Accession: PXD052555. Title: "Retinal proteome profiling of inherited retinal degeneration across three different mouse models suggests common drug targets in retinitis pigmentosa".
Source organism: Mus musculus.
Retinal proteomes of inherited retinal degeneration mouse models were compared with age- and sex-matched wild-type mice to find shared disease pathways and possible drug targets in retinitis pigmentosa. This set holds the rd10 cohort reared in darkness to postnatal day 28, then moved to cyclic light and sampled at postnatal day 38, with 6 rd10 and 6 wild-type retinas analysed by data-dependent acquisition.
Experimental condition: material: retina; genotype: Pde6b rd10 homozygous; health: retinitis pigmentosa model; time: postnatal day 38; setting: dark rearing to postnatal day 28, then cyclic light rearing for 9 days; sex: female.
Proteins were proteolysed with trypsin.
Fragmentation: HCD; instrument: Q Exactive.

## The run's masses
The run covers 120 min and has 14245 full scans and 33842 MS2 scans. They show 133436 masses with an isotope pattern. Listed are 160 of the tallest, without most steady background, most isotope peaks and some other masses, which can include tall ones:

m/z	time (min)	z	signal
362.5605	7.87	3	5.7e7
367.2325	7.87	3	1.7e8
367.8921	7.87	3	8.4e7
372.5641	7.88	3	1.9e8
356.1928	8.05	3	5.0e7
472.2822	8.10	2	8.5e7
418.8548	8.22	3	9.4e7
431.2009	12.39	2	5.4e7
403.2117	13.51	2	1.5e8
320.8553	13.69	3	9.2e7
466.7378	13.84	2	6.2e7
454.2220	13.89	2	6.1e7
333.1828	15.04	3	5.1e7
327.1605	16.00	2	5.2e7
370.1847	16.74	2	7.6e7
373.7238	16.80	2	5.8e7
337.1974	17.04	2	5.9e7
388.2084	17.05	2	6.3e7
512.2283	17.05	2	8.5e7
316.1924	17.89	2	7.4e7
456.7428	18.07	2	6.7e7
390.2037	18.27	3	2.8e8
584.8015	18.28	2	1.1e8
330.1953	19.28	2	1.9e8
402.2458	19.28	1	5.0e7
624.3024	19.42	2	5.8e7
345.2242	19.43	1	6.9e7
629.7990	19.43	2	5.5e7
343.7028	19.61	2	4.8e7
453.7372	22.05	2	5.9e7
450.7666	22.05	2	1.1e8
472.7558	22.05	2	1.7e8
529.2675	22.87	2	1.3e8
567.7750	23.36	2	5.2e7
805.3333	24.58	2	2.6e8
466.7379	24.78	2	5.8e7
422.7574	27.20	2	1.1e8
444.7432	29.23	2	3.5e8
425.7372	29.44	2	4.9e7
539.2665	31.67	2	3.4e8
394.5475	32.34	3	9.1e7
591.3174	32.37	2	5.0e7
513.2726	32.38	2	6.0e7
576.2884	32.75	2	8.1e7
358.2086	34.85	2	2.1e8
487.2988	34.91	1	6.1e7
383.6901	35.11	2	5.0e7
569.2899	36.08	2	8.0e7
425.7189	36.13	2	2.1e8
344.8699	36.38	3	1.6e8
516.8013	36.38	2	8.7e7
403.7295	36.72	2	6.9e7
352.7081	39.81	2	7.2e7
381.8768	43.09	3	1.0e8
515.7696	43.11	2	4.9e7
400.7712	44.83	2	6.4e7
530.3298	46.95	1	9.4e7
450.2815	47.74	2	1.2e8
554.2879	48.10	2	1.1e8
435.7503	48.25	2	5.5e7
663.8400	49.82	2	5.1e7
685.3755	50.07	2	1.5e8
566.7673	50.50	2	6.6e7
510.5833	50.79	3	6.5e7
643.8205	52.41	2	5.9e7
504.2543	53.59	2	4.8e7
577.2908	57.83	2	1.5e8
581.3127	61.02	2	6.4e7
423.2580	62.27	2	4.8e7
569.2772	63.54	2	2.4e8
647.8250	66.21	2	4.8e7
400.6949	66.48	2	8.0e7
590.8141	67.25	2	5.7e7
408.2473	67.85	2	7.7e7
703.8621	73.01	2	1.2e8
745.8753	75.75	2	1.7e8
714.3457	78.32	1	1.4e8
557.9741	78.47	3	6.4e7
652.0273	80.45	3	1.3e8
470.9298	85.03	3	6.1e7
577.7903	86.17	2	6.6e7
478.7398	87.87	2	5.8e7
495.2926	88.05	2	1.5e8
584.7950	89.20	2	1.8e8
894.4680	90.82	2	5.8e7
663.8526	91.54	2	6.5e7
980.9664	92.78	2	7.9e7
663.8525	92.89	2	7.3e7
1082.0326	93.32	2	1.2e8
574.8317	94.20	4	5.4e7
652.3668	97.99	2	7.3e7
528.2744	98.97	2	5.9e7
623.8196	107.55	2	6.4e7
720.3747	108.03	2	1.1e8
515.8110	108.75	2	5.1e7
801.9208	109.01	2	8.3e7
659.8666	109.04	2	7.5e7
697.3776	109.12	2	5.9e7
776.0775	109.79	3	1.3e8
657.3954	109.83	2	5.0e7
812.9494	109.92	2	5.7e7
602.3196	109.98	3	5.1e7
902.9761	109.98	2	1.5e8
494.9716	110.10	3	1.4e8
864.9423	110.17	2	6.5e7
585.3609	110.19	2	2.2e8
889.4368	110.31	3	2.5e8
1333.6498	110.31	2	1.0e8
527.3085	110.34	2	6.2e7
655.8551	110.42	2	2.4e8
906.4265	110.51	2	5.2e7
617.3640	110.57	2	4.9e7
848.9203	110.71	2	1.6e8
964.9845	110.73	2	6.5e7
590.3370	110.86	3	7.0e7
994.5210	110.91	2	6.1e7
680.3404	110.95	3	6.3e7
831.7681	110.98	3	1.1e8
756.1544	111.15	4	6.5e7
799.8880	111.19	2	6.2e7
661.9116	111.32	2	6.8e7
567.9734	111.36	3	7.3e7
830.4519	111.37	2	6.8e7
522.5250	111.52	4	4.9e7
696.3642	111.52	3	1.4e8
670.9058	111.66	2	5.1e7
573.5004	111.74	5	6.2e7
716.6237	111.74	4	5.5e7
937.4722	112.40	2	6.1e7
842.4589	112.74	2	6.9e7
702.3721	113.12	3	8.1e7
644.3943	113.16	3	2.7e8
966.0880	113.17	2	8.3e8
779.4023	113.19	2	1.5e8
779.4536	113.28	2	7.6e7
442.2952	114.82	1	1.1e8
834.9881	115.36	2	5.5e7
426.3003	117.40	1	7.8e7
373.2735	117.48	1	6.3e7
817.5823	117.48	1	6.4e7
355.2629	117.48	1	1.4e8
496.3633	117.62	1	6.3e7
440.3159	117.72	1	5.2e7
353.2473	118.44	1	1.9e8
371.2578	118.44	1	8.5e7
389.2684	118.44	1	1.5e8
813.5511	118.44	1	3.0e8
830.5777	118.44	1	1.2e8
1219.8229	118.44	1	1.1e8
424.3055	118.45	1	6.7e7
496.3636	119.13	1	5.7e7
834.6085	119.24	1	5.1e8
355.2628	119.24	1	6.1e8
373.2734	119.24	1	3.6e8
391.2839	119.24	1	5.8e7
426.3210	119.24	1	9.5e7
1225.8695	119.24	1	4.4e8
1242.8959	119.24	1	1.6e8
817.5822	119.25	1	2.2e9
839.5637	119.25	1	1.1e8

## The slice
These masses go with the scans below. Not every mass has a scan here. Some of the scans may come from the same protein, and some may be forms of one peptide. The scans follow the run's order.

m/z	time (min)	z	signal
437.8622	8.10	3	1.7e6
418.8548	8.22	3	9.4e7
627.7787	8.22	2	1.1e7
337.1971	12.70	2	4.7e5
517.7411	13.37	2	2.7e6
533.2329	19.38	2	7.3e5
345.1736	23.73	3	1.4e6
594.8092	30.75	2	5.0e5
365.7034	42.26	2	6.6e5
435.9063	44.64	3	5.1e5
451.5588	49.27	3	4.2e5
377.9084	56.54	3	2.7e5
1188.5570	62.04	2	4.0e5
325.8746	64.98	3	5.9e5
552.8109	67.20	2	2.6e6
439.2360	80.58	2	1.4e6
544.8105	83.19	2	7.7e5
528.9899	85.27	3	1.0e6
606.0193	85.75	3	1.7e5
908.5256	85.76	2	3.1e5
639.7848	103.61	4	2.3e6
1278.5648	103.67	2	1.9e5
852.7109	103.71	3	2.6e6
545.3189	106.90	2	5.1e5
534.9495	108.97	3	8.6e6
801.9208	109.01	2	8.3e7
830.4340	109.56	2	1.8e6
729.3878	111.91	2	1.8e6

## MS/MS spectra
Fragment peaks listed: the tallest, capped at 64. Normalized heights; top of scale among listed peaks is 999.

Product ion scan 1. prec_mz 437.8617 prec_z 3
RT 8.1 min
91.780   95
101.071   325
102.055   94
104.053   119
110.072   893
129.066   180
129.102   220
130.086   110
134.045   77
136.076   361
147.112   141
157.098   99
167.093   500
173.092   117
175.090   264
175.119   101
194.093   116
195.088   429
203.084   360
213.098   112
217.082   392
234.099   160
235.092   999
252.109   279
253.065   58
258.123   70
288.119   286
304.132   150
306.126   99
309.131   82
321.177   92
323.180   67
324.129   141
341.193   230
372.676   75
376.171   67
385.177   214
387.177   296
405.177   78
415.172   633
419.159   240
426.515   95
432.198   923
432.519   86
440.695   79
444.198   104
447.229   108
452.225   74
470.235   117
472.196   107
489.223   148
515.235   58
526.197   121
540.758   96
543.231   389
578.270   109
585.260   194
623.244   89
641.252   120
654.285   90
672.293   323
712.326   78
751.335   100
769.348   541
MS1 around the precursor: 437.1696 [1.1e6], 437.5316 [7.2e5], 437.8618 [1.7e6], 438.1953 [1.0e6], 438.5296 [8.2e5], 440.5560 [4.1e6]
Interpreted peaks: imm. H at 110.072 | b4 at 415.172 | y6 at 769.348 | a2 at 167.093 | b2 at 195.088 | b5 at 543.231 | imm. Y at 136.076 | imm. Q at 101.071 | y5 at 672.293 | a4 at 387.177 | b3 at 252.109 | y2 at 341.193 | y1-H2O at 129.102 | y6(2+) at 385.177 | y4 at 585.260 | b3-H2O at 234.099 | int. EH[+57.0215] at 324.129 | y1 at 147.112 | y3 at 470.235 | y1-NH3 at 130.086 | y6-H2O at 751.335 | imm. E at 102.055 | y5-H2O at 654.285 | int. PSDEH[+57.0215] at 623.244 | y7-NH3(2+) at 440.695 | y3-H2O at 452.225 | y6-H2O(2+) at 376.171 | y2-H2O at 323.180 | a5 at 515.235
Proposed peptides: {"HGGYQPSDEH[+57.0215]K": "75%"}
Source protein: Creatine kinase B-type (Ckb, Q04447), if the peptide is right

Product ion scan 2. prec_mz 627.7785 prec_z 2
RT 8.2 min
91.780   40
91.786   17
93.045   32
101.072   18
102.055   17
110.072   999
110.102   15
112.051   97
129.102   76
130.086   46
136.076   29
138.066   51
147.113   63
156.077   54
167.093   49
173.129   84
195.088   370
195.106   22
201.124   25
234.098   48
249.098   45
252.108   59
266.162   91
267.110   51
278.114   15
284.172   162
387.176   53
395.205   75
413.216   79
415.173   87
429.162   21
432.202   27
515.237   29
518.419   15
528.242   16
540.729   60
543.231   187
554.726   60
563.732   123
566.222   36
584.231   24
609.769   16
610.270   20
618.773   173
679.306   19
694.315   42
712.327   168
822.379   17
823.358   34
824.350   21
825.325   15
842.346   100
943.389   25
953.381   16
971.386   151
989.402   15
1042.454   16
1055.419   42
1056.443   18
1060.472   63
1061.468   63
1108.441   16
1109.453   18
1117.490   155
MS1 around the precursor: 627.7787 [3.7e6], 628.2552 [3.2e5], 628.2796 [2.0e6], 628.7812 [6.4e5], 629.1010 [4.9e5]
Interpreted peaks: imm. H at 110.072 | b2 at 195.088 | b5 at 543.231 | precursor-H2O(2+) at 618.773 | y6 at 712.327 | y2 at 284.172 | y10 at 1117.490 | b9 at 971.386 | b8 at 842.346 | y2-H2O at 266.162 | b4 at 415.173 | y3 at 413.216 | y1-H2O at 129.102 | y3-H2O at 395.205 | y1 at 147.113 | y9 isotope at 1061.468 | y9 at 1060.472 | b10(2+) at 554.726 | b3 at 252.108 | a4 at 387.176 | int. EH at 267.110 | a2 at 167.093 | b3-H2O at 234.098 | y1-NH3 at 130.086 | int. EH-H2O at 249.098 | y6-H2O at 694.315 | int. PSDEH at 566.222 | y7-NH3 at 823.358 | imm. Y at 136.076 | a5 at 515.237 | a9 at 943.389 | int. PSDE at 429.162 | imm. Q at 101.072 | b10 isotope at 1109.453 | imm. E at 102.055 | y7-H2O at 822.379 | b9-H2O at 953.381 | b10 at 1108.441 | y4 at 528.242 | y9-H2O at 1042.454 | int. GGY at 278.114 | b8-NH3 at 825.325
Proposed peptides: {"HGGYQPSDEHK": "99%"}
Source protein: Creatine kinase B-type (Ckb, Q04447)

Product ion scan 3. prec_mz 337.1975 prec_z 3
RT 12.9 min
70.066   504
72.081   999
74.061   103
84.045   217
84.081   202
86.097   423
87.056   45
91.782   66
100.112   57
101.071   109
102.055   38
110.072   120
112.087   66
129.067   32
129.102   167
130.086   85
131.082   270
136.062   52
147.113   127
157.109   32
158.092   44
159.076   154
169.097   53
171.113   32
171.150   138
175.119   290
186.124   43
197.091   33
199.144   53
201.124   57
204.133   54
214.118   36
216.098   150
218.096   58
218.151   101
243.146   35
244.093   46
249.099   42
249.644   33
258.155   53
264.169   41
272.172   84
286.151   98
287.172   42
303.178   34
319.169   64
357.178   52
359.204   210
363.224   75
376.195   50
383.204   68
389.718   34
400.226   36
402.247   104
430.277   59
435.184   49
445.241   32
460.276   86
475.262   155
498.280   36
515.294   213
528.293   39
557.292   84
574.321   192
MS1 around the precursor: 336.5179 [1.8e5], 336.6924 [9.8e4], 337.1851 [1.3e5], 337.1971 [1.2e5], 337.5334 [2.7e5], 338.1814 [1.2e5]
Interpreted peaks: none
Proposed peptides: no peptide assigned

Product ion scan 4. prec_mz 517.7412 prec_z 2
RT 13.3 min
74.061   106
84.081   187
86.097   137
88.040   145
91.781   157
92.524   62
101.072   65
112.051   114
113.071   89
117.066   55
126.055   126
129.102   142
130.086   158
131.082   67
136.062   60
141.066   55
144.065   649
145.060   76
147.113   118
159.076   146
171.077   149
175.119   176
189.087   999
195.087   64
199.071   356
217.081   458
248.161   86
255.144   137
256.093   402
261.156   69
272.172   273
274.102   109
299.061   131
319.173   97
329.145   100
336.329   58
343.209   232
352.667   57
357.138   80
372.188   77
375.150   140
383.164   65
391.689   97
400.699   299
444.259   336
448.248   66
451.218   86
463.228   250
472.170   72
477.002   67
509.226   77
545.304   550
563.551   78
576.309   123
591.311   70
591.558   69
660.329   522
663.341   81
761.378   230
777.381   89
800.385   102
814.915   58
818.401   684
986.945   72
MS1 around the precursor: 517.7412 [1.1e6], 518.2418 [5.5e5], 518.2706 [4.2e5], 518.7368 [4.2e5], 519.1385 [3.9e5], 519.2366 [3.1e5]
Interpreted peaks: a2 at 189.087 | y8 at 818.401 | y5 at 545.304 | y6 at 660.329 | b2 at 217.081 | b3-H2O at 256.093 | b2-H2O at 199.071 | y4 at 444.259 | y8-H2O(2+) at 400.699 | y2 at 272.172 | y3 at 343.209 | y7 at 761.378 | y1 at 175.119 | int. TG at 159.076 | a1 at 88.040 | b4 at 375.150 | y2-NH3 at 255.144 | b3 at 274.102 | imm. T at 74.061 | y8-H2O at 800.385 | y9-H2O(2+) at 451.218 | b4-H2O at 357.138 | y7-H2O(2+) at 372.188 | precursor-NH3(2+) at 509.226 | b5-H2O at 472.170 | int. TG-CO at 131.082 | int. TG-H2O at 141.066
Proposed peptides: {"DTGTDTTAPR": "99%"}
Source protein: Microtubule-associated protein 6 (Map6, Q7TSJ2)
Further peaks fit a co-eluting peptide: SGDGGSLGSGSR [z=2] - b2 at 145.060 | y3 at 319.173 | y5 at 463.228 | y6 at 576.309 | y7 at 663.341 | y9 at 777.381

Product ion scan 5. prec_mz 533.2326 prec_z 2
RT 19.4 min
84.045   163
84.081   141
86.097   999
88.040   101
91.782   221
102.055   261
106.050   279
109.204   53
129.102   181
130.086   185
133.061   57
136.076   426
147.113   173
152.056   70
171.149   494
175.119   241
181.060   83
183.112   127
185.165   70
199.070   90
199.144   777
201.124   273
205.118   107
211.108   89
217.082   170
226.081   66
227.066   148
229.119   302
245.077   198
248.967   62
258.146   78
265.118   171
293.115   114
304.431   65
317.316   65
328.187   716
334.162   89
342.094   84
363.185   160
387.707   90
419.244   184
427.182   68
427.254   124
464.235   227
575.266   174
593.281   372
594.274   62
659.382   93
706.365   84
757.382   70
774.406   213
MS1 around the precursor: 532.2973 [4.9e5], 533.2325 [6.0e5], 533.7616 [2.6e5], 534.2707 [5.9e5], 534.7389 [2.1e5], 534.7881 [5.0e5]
Interpreted peaks: imm. L/I at 86.097 | y5 at 593.281 | a1 at 102.055 | y4 at 464.235 | b2 at 245.077 | y1-NH3 at 130.086 | y1-H2O at 129.102 | y5-H2O at 575.266 | y1 at 147.113 | a2 at 217.082 | imm. E-H2O at 84.045 | y3 at 363.185 | b2-H2O at 227.066 | imm. K-NH3 at 84.081 | imm. D at 88.040 | y6 at 706.365 | b3-H2O at 342.094 | y2-H2O at 258.146
Proposed peptides: {"EDDLETSEK": "99%"}
Source protein: A-kinase anchor protein 12 (Akap12, Q9WTQ5)

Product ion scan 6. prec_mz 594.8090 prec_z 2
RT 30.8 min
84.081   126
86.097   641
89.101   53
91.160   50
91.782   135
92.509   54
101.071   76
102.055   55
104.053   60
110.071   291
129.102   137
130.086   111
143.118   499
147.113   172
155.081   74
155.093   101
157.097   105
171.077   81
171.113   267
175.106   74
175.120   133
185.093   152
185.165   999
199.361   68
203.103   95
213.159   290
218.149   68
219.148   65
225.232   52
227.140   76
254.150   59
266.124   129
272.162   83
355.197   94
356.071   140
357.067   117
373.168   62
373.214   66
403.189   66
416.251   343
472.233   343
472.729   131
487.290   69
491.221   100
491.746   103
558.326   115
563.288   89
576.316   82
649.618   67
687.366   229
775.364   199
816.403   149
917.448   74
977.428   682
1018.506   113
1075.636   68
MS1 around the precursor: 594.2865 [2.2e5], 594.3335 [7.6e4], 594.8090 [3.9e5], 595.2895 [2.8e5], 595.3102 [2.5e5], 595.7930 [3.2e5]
Interpreted peaks: imm. L/I at 86.097 | a2 at 143.118 | y4 at 416.251 | b2 at 171.113 | y7 at 687.366 | y1 at 147.113 | y8 at 816.403 | y1-H2O at 129.102 | imm. K-NH3 at 84.081 | y6 at 558.326 | y10 at 1018.506 | y1-NH3 at 130.086 | b4-H2O at 355.197 | b3 at 272.162 | y9 at 917.448 | y5 at 487.290 | y2 at 218.149 | b4 at 373.214 | b3-H2O at 254.150 | imm. E at 102.055
Proposed peptides: {"GITTEEAAPTAK": "99%"}
Source protein: Rhodopsin kinase GRK1 (Grk1, Q9WVL4)

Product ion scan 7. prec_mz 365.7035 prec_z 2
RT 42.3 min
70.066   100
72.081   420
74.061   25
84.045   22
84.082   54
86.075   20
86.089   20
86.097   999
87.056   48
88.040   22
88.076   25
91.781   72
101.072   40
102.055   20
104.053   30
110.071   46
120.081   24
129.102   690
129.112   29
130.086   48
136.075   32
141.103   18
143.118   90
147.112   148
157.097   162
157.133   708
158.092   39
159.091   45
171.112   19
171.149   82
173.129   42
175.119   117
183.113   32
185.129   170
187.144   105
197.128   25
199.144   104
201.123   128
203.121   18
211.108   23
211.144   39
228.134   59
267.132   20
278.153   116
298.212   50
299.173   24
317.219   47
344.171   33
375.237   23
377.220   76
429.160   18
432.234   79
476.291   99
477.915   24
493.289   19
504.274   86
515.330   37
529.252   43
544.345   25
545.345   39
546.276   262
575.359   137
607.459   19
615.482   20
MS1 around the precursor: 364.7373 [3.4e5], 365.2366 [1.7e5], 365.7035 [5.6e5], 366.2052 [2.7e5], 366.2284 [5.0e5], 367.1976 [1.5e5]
Interpreted peaks: imm. L/I at 86.097 | y1 at 175.119 | a2 at 143.118 | y3 at 432.234 | b3 at 228.134 | imm. W at 159.091 | y1-NH3 at 158.092 | imm. R at 129.112 | b4 at 299.173 | b2 at 171.112
Proposed peptides: {"LGGAWAR": "65%"}
Source protein: Leucine-rich repeat and fibronectin type-III domain-containing protein 4 (Lrfn4, Q80XU8), if the peptide is right

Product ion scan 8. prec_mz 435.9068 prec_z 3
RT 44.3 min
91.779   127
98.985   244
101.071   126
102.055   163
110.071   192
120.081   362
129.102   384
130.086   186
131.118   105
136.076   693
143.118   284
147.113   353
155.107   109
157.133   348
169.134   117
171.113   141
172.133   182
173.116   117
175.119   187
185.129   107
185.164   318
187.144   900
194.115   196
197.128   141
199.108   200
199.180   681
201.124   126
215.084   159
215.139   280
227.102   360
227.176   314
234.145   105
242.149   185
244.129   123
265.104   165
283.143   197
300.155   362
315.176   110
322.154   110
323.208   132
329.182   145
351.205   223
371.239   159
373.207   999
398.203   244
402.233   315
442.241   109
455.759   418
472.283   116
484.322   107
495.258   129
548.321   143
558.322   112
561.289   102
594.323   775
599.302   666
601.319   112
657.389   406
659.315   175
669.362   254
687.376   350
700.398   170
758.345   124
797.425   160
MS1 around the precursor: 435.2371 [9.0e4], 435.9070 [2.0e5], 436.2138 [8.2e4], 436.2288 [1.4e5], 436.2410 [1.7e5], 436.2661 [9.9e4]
Interpreted peaks: y3 at 373.207 | b6 at 594.323 | y5 at 599.302 | y1-H2O at 129.102 | y5(2+) at 300.155 | b2-NH3 at 227.102 | y1 at 147.113 | b4 at 398.203 | y1-NH3 at 130.086 | imm. E at 102.055 | b5 at 495.258 | b2 at 244.129
Proposed peptides: {"KDPGPVIPEPEK": "99%"}
Source protein: Microtubule-associated protein 6 (Map6, Q7TSJ2)

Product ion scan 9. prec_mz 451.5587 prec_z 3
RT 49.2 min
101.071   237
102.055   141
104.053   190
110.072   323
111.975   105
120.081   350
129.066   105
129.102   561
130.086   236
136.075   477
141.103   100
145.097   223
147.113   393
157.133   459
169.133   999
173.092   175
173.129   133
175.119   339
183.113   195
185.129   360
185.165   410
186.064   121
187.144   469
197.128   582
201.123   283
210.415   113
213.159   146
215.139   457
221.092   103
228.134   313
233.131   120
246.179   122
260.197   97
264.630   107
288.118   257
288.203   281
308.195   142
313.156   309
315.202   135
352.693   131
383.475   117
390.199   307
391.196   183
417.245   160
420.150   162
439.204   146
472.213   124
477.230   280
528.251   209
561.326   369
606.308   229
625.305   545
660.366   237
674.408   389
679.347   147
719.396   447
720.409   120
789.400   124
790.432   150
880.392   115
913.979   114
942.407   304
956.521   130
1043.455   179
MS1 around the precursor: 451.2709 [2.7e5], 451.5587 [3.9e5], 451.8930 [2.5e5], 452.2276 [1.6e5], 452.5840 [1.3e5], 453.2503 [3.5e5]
Interpreted peaks: a2 at 169.133 | b2 at 197.128 | y5 at 625.305 | y1 at 175.119 | imm. H at 110.072 | y5(2+) at 313.156 | y8 at 942.407 | int. TAD at 288.118 | y4 at 528.251 | imm. M at 104.053 | y3 at 391.196 | y9 at 1043.455 | imm. E at 102.055 | y4(2+) at 264.630
Proposed peptides: {"PVLTADMPHSER": "99%"}
Source protein: A-kinase anchor protein 12 (Akap12, Q9WTQ5)

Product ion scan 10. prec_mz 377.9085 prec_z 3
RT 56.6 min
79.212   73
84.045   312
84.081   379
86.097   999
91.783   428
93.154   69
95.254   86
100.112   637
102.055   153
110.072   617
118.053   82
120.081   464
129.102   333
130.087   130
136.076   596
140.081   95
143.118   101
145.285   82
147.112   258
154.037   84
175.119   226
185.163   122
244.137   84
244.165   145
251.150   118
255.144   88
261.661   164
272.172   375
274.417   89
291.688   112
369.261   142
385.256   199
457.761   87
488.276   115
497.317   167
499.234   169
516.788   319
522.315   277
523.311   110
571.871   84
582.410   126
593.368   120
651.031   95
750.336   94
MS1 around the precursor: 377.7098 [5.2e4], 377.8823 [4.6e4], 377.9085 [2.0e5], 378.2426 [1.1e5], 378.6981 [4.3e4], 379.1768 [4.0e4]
Interpreted peaks: imm. L/I at 86.097 | imm. H at 110.072 | y2 at 272.172 | imm. Q-NH3 at 84.045 | y4 at 522.315 | y1 at 175.119 | y3 at 385.256 | b4 at 497.317 | y4(2+) at 261.661 | b3 at 369.261 | y2-NH3 at 255.144
Proposed peptides: {"RLVQIHIPR": "99%"}
Source protein: Alpha-1-antitrypsin 1-2 (Serpina1b, P22599)

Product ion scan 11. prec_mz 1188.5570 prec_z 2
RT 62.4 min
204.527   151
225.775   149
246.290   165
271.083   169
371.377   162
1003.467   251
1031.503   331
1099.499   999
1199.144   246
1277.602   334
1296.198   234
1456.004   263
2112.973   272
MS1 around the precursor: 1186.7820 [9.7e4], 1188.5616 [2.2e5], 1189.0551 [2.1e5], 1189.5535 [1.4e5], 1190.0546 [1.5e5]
Interpreted peaks: b9 at 1099.499 | y10 at 1277.602 | y17-NH3(2+) at 1031.503
Proposed peptides: {"C[+57.0215]HNYDLKPAKWDTSQEQQK": "60%"}
Source protein: NKG2-D type II integral membrane protein (Klrk1, O54709), if the peptide is right

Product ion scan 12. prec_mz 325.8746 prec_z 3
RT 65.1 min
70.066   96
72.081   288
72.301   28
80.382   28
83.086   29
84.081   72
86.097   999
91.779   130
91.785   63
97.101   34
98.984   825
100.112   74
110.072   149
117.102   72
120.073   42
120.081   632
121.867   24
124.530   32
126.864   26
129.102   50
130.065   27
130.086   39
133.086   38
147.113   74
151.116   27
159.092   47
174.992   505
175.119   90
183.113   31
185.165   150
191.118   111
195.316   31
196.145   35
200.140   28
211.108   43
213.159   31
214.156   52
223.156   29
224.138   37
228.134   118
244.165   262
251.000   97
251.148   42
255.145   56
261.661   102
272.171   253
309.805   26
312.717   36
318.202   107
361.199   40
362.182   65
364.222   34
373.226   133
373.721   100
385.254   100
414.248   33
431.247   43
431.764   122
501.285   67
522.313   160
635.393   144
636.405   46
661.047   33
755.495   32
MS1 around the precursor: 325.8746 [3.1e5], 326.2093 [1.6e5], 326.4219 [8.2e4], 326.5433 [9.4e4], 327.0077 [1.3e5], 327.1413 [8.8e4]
Compared with scan 10, this peptide measures about 156.10 Da lighter. Recurring here: that scan's y1, y2, y3, y4 and y4(2+). Shifted by that mass: that scan's b3 to 213.159 (b2 here).
Interpreted peaks: imm. L/I at 86.097 | imm. V at 72.081 | y2 at 272.171 | y4 at 522.313 | a2 at 185.165 | imm. H at 110.072 | y5 at 635.393 | y7(2+) at 431.764 | int. VQ at 228.134 | y5(2+) at 318.202 | y4(2+) at 261.661 | y6-NH3(2+) at 373.721 | y3 at 385.254 | imm. P at 70.066 | y1 at 175.119 | y2-NH3 at 255.145 | int. IH at 251.148 | b2 at 213.159 | int. IH-CO at 223.156 | int. VQ-CO at 200.140
Proposed peptides: {"LVQIHIPR": "99%"}
Source protein: Alpha-1-antitrypsin 1-2 (Serpina1b, P22599)

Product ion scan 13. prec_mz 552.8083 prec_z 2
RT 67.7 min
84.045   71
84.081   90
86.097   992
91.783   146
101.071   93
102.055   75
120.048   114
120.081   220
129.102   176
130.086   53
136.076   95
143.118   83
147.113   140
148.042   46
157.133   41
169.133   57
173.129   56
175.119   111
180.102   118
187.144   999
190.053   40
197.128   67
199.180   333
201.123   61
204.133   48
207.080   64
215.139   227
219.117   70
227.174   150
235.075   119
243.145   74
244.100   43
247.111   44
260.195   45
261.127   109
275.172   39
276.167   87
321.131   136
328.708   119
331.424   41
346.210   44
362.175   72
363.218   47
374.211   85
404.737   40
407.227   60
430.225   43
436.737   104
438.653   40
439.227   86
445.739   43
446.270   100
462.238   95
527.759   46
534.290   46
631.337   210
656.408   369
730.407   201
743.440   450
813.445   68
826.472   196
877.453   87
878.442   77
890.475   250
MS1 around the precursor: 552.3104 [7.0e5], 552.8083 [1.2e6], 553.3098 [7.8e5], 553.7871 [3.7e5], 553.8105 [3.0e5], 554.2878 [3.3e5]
Interpreted peaks: a2 at 187.144 | imm. L/I at 86.097 | y7 at 743.440 | y6 at 656.408 | y8 at 890.475 | b2 at 215.139 | y8-CH4SO at 826.472 | int. M[+15.9949]S at 235.075 | y6(2+) at 328.708 | y1 at 175.119 | int. LM[+15.9949] at 261.127 | y8-H2O(2+) at 436.737 | y4 at 446.270 | y2 at 276.167 | b3 at 362.175 | b2-H2O at 197.128 | int. M[+15.9949]S-CO at 207.080 | y7-H2O(2+) at 363.218 | y8(2+) at 445.739
Proposed peptides: {"TLM[+15.9949]SPLGITR": "99%"}
Source protein: Alpha-1-antitrypsin 1-2 (Serpina1b, P22599) (or a close relative)

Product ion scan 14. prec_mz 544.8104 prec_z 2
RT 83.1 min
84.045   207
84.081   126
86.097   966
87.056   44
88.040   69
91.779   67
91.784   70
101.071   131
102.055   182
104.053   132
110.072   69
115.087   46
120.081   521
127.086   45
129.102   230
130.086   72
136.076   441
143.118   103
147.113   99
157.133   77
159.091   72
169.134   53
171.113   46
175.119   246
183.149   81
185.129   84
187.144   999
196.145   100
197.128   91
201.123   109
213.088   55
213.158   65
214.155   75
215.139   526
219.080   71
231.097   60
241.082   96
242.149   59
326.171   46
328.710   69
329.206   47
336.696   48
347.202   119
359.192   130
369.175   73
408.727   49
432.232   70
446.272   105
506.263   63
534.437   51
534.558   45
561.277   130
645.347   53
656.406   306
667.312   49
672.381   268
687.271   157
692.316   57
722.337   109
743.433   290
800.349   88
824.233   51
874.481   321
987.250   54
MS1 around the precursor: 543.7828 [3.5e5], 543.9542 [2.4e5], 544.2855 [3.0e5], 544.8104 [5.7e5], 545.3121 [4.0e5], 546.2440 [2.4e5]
Compared with scan 13, this peptide measures about 16.00 Da lighter. The peaks in common include scan 13's b2, y1, y4, y6, y6(2+) and y7. Moved by the same mass: that scan's y8 to 874.481.
Interpreted peaks: a2 at 187.144 | imm. L/I at 86.097 | b2 at 215.139 | y8 at 874.481 | y6 at 656.406 | y7 at 743.433 | y1 at 175.119 | imm. M at 104.053 | y4 at 446.272 | int. LG-CO at 143.118 | b2-H2O at 197.128 | int. MS at 219.080 | y6(2+) at 328.710 | int. LG at 171.113
Proposed peptides: {"TLMSPLGITR": "99%"}
Source protein: Alpha-1-antitrypsin 1-2 (Serpina1b, P22599) (or a close relative)

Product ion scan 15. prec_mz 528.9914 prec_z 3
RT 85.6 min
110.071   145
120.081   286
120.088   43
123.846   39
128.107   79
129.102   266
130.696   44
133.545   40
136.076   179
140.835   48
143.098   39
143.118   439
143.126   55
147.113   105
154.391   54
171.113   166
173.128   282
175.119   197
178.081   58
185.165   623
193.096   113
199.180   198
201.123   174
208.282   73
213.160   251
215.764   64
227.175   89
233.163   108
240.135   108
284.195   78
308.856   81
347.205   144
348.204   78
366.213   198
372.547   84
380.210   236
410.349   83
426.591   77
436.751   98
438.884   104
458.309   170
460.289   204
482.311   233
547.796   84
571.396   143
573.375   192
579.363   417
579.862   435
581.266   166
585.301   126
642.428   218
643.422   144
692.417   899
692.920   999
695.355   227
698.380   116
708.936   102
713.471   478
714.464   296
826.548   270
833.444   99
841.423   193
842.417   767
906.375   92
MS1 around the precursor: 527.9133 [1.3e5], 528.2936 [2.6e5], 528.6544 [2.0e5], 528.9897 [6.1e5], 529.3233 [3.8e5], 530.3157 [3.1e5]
Interpreted peaks: y7 at 713.471 | a2 at 143.118 | y11(2+) isotope at 579.862 | y11(2+) at 579.363 | y8 at 826.548 | b7(2+) at 380.210 | y9(2+) at 482.311 | y6 at 642.428 | y1 at 175.119 | y4 at 458.309 | b2 at 171.113 | imm. H at 110.071 | y5 at 571.396 | b8(2+) at 436.751 | int. ALV at 284.195 | int. PHL at 348.204
Proposed peptides: {"GLEKPPHLAALVLAR": "99%"}
Source protein: N-acylneuraminate cytidylyltransferase (Cmas, Q99KK2)

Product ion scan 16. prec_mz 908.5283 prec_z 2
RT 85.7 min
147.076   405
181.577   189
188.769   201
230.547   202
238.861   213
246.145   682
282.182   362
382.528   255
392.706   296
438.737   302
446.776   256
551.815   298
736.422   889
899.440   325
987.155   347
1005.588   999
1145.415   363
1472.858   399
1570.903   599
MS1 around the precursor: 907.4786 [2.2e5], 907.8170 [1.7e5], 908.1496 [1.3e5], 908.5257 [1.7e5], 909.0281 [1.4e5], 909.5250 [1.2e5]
Interpreted peaks: b10 at 1005.588 | b15(2+) at 736.422 | y2 at 246.145 | b16 at 1570.903 | y1 at 147.076 | int. PLA at 282.182 | b11(2+) at 551.815
Proposed peptides: {"ATLAQRPAPVPLANAVVQ": "90%"}
Source protein: MYG1 exonuclease (Myg1, Q9JK81)

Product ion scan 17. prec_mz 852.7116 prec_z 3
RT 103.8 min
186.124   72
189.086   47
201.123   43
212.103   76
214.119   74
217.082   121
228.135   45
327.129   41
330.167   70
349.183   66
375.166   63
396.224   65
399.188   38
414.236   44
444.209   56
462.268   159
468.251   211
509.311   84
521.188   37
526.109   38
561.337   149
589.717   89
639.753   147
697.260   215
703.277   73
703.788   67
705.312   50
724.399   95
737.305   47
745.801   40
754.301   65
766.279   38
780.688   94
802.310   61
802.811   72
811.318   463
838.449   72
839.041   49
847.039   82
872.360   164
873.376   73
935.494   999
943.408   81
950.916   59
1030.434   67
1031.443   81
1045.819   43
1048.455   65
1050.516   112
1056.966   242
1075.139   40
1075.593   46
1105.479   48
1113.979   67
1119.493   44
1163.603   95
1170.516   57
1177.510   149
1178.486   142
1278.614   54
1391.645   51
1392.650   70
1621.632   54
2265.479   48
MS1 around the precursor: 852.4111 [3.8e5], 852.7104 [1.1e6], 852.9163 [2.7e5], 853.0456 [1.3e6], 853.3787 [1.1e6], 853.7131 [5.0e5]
Interpreted peaks: y8 at 935.494 | y19(2+) at 1056.966 | y8(2+) at 468.251 | y4 at 462.268 | y5 at 561.337 | b2 at 217.082 | y9 at 1050.516 | y10 at 1163.603 | y6 at 724.399 | y21(3+) at 780.688 | precursor-NH3(3+) at 847.039 | int. NP at 212.103 | y7 at 838.449 | b3 at 330.167 | y20(2+) at 1113.979 | y3 at 349.183 | y19-NH3(2+) at 1048.455 | int. PNY at 375.166 | y17(2+) at 950.916 | y21(2+) at 1170.516 | b4 at 444.209 | b15 at 1621.632 | y20-NH3(2+) at 1105.479 | a2 at 189.086 | int. LN at 228.135 | int. LS at 201.123 | int. NPD at 327.129
Proposed peptides: {"TDLNPDNLQGGDDLDPNYVLSSR and a calcium ion in place of two protons (+37.947 Da), position not fixed by the fragments": "90%"}
Source protein: Creatine kinase B-type (Ckb, Q04447)

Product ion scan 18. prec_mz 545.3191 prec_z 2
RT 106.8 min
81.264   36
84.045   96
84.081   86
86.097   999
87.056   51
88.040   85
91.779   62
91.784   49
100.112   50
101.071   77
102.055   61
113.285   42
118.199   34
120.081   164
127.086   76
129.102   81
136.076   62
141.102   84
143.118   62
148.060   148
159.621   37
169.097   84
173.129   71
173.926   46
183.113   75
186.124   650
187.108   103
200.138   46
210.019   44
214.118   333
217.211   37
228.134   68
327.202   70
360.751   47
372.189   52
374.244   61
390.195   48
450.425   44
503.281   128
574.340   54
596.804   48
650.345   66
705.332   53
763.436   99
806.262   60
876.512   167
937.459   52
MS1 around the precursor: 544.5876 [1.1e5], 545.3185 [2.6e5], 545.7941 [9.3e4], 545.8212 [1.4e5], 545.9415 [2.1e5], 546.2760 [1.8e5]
Interpreted peaks: imm. L/I at 86.097 | a2 at 186.124 | b2 at 214.118 | y7 at 876.512 | imm. F at 120.081 | y4 at 503.281 | y6 at 763.436 | imm. Q-NH3 at 84.045 | imm. K-NH3 at 84.081 | imm. D at 88.040 | y1-H2O at 129.102 | imm. Q at 101.071 | b3 at 327.202 | y5 at 650.345 | int. LLF at 374.244 | y3-H2O at 372.189 | a1 at 87.056 | y3 at 390.195
Proposed peptides: {"NVLLFLQDK": "99%"}
Source protein: V-type proton ATPase subunit S1 (Atp6ap1, Q9R1Q9)

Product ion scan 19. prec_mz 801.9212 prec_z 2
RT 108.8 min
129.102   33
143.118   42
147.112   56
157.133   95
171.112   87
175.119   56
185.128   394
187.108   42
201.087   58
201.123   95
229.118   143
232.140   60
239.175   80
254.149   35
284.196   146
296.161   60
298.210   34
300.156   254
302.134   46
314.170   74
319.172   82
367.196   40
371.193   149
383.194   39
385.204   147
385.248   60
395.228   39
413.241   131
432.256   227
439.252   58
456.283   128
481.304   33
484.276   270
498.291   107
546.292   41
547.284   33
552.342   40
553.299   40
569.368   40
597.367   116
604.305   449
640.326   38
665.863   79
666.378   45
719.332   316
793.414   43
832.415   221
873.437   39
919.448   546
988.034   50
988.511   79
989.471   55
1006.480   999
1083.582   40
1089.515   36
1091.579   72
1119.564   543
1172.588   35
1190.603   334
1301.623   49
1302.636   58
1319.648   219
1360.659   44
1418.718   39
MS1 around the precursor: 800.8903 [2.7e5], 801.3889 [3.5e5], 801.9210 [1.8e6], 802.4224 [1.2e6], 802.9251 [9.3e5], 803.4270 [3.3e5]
Interpreted peaks: y10 at 1006.480 | y9 at 919.448 | y11 at 1119.564 | y6 at 604.305 | b2 at 185.128 | y12 at 1190.603 | y7 at 719.332 | b5 at 484.276 | int. AVE at 300.156 | y4 at 432.256 | y8 at 832.415 | y13 at 1319.648 | int. AVEA at 371.193 | b3 at 284.196 | int. VE at 229.118 | b4 at 413.241 | a5 at 456.283 | b6 at 597.367 | int. LS at 201.123 | a2 at 157.133 | int. AV at 171.112 | y3 at 319.172 | int. EAL at 314.170 | y2 at 232.140 | int. EAL-H2O at 296.161 | int. EA at 201.087 | y13-H2O isotope at 1302.636 | y1 at 175.119 | y13-H2O at 1301.623 | b7-H2O at 666.378 | precursor-NH3(2+) at 793.414 | int. AV-CO at 143.118 | a6 at 569.368 | b4-H2O at 395.228 | y14 at 1418.718 | y12-H2O at 1172.588 | y5 at 547.284
Proposed peptides: {"LAVEALSSLDGDLSGR": "99%"}
Source protein: Creatine kinase B-type (Ckb, Q04447)

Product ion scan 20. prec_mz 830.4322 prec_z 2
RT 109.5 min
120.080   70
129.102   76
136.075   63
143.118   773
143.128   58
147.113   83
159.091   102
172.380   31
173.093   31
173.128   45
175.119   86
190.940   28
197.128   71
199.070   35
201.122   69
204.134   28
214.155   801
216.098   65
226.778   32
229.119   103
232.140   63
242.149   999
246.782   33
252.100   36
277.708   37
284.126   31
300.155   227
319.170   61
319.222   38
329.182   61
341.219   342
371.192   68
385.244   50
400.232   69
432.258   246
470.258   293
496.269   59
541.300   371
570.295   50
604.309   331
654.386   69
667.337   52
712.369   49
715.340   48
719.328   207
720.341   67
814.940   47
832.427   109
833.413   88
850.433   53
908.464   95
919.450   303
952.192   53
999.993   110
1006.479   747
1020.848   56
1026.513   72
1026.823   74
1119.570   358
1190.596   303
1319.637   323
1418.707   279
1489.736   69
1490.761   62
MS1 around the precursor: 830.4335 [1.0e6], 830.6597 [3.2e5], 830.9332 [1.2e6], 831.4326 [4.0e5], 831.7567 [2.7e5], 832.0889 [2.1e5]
Compared with scan 19, this peptide measures about 57.02 Da heavier. Shared peaks include that scan's y7, y8, y9, y10, y11, y12, y13 and y14. Moved by the same mass: that scan's b2 to 242.149, b3 to 341.219, b4 to 470.258, b5 to 541.300, b6 to 654.386.
Interpreted peaks: b2 at 242.149 | a2 at 214.155 | a1 at 143.118 | y10 at 1006.479 | b5 at 541.300 | y11 at 1119.570 | b3 at 341.219 | y6 at 604.309 | y13 at 1319.637 | y9 at 919.450 | y12 at 1190.596 | b4 at 470.258 | y14 at 1418.707 | y4 at 432.258 | int. AVE at 300.155 | y7 at 719.328 | y8 at 832.427 | int. VE at 229.119 | y1 at 175.119 | int. LS at 201.122 | y15 at 1489.736 | b6 at 654.386 | int. AVEA at 371.192 | y2 at 232.140 | y3 at 319.170 | int. LS-CO at 173.128
Proposed peptides: {"[+57.0215]-LAVEALSSLDGDLSGR": "90%"}
Source protein: Creatine kinase B-type (Ckb, Q04447)

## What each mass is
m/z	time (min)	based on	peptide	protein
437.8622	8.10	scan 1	HGGYQPSDEH[+57.0215]K (uncertain)	Ckb, if the peptide is right
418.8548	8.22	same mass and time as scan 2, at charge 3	HGGYQPSDEHK	Ckb
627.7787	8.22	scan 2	HGGYQPSDEHK	Ckb
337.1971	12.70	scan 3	unlabelled	-
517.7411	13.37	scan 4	DTGTDTTAPR	Map6
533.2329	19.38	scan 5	EDDLETSEK	Akap12
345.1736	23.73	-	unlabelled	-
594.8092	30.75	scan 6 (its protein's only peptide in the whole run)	GITTEEAAPTAK	Grk1 (rests on one peptide)
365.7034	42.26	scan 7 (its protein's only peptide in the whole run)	LGGAWAR (uncertain)	Lrfn4, if the peptide is right (rests on one peptide)
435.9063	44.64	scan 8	KDPGPVIPEPEK	Map6
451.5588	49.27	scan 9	PVLTADMPHSER	Akap12
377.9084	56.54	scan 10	RLVQIHIPR	Serpina1b
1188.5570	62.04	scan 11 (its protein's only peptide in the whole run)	C[+57.0215]HNYDLKPAKWDTSQEQQK (uncertain)	Klrk1, if the peptide is right (rests on one peptide)
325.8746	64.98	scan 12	LVQIHIPR	Serpina1b
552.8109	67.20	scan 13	TLM[+15.9949]SPLGITR	Serpina1b (or a close relative)
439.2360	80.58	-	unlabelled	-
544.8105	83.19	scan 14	TLMSPLGITR	Serpina1b (or a close relative)
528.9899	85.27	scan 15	GLEKPPHLAALVLAR	Cmas
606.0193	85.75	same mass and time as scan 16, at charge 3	ATLAQRPAPVPLANAVVQ	Myg1
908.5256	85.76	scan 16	ATLAQRPAPVPLANAVVQ	Myg1
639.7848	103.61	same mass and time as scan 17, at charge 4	TDLNPDNLQGGDDLDPNYVLSSR with a calcium ion in place of two protons (+37.947 Da); the site is not settled	Ckb
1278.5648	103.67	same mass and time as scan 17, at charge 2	TDLNPDNLQGGDDLDPNYVLSSR with a calcium ion in place of two protons (+37.947 Da); the site is not settled	Ckb
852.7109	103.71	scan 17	TDLNPDNLQGGDDLDPNYVLSSR + a calcium ion in place of two protons (+37.947 Da) (site open)	Ckb
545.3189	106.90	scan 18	NVLLFLQDK	Atp6ap1
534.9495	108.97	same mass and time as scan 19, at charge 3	LAVEALSSLDGDLSGR	Ckb
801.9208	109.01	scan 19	LAVEALSSLDGDLSGR	Ckb
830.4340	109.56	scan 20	[+57.0215]-LAVEALSSLDGDLSGR	Ckb
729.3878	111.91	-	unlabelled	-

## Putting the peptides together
- Scans 2, 17, 19 and 20: 3 peptides of Creatine kinase B-type (Ckb, Q04447). These scans cover residues 97-130 and 157-172 of its 381 residues. Scan 1 may belong here too.
- Scans 4 and 8: 2 peptides of Microtubule-associated protein 6 (Map6, Q7TSJ2). These scans cover residues 717-728 and 773-782 of its 906 residues.
- Scans 5 and 9: 2 peptides of A-kinase anchor protein 12 (Akap12, Q9WTQ5). These scans cover residues 305-313 and 1334-1345 of its 1684 residues.
- Scans 10, 12, 13 and 14: 3 peptides of Alpha-1-antitrypsin 1-2 (Serpina1b, P22599). These scans cover residues 300-308 and 319-328 of its 413 residues. 1 of the peptides could also come from a close relative.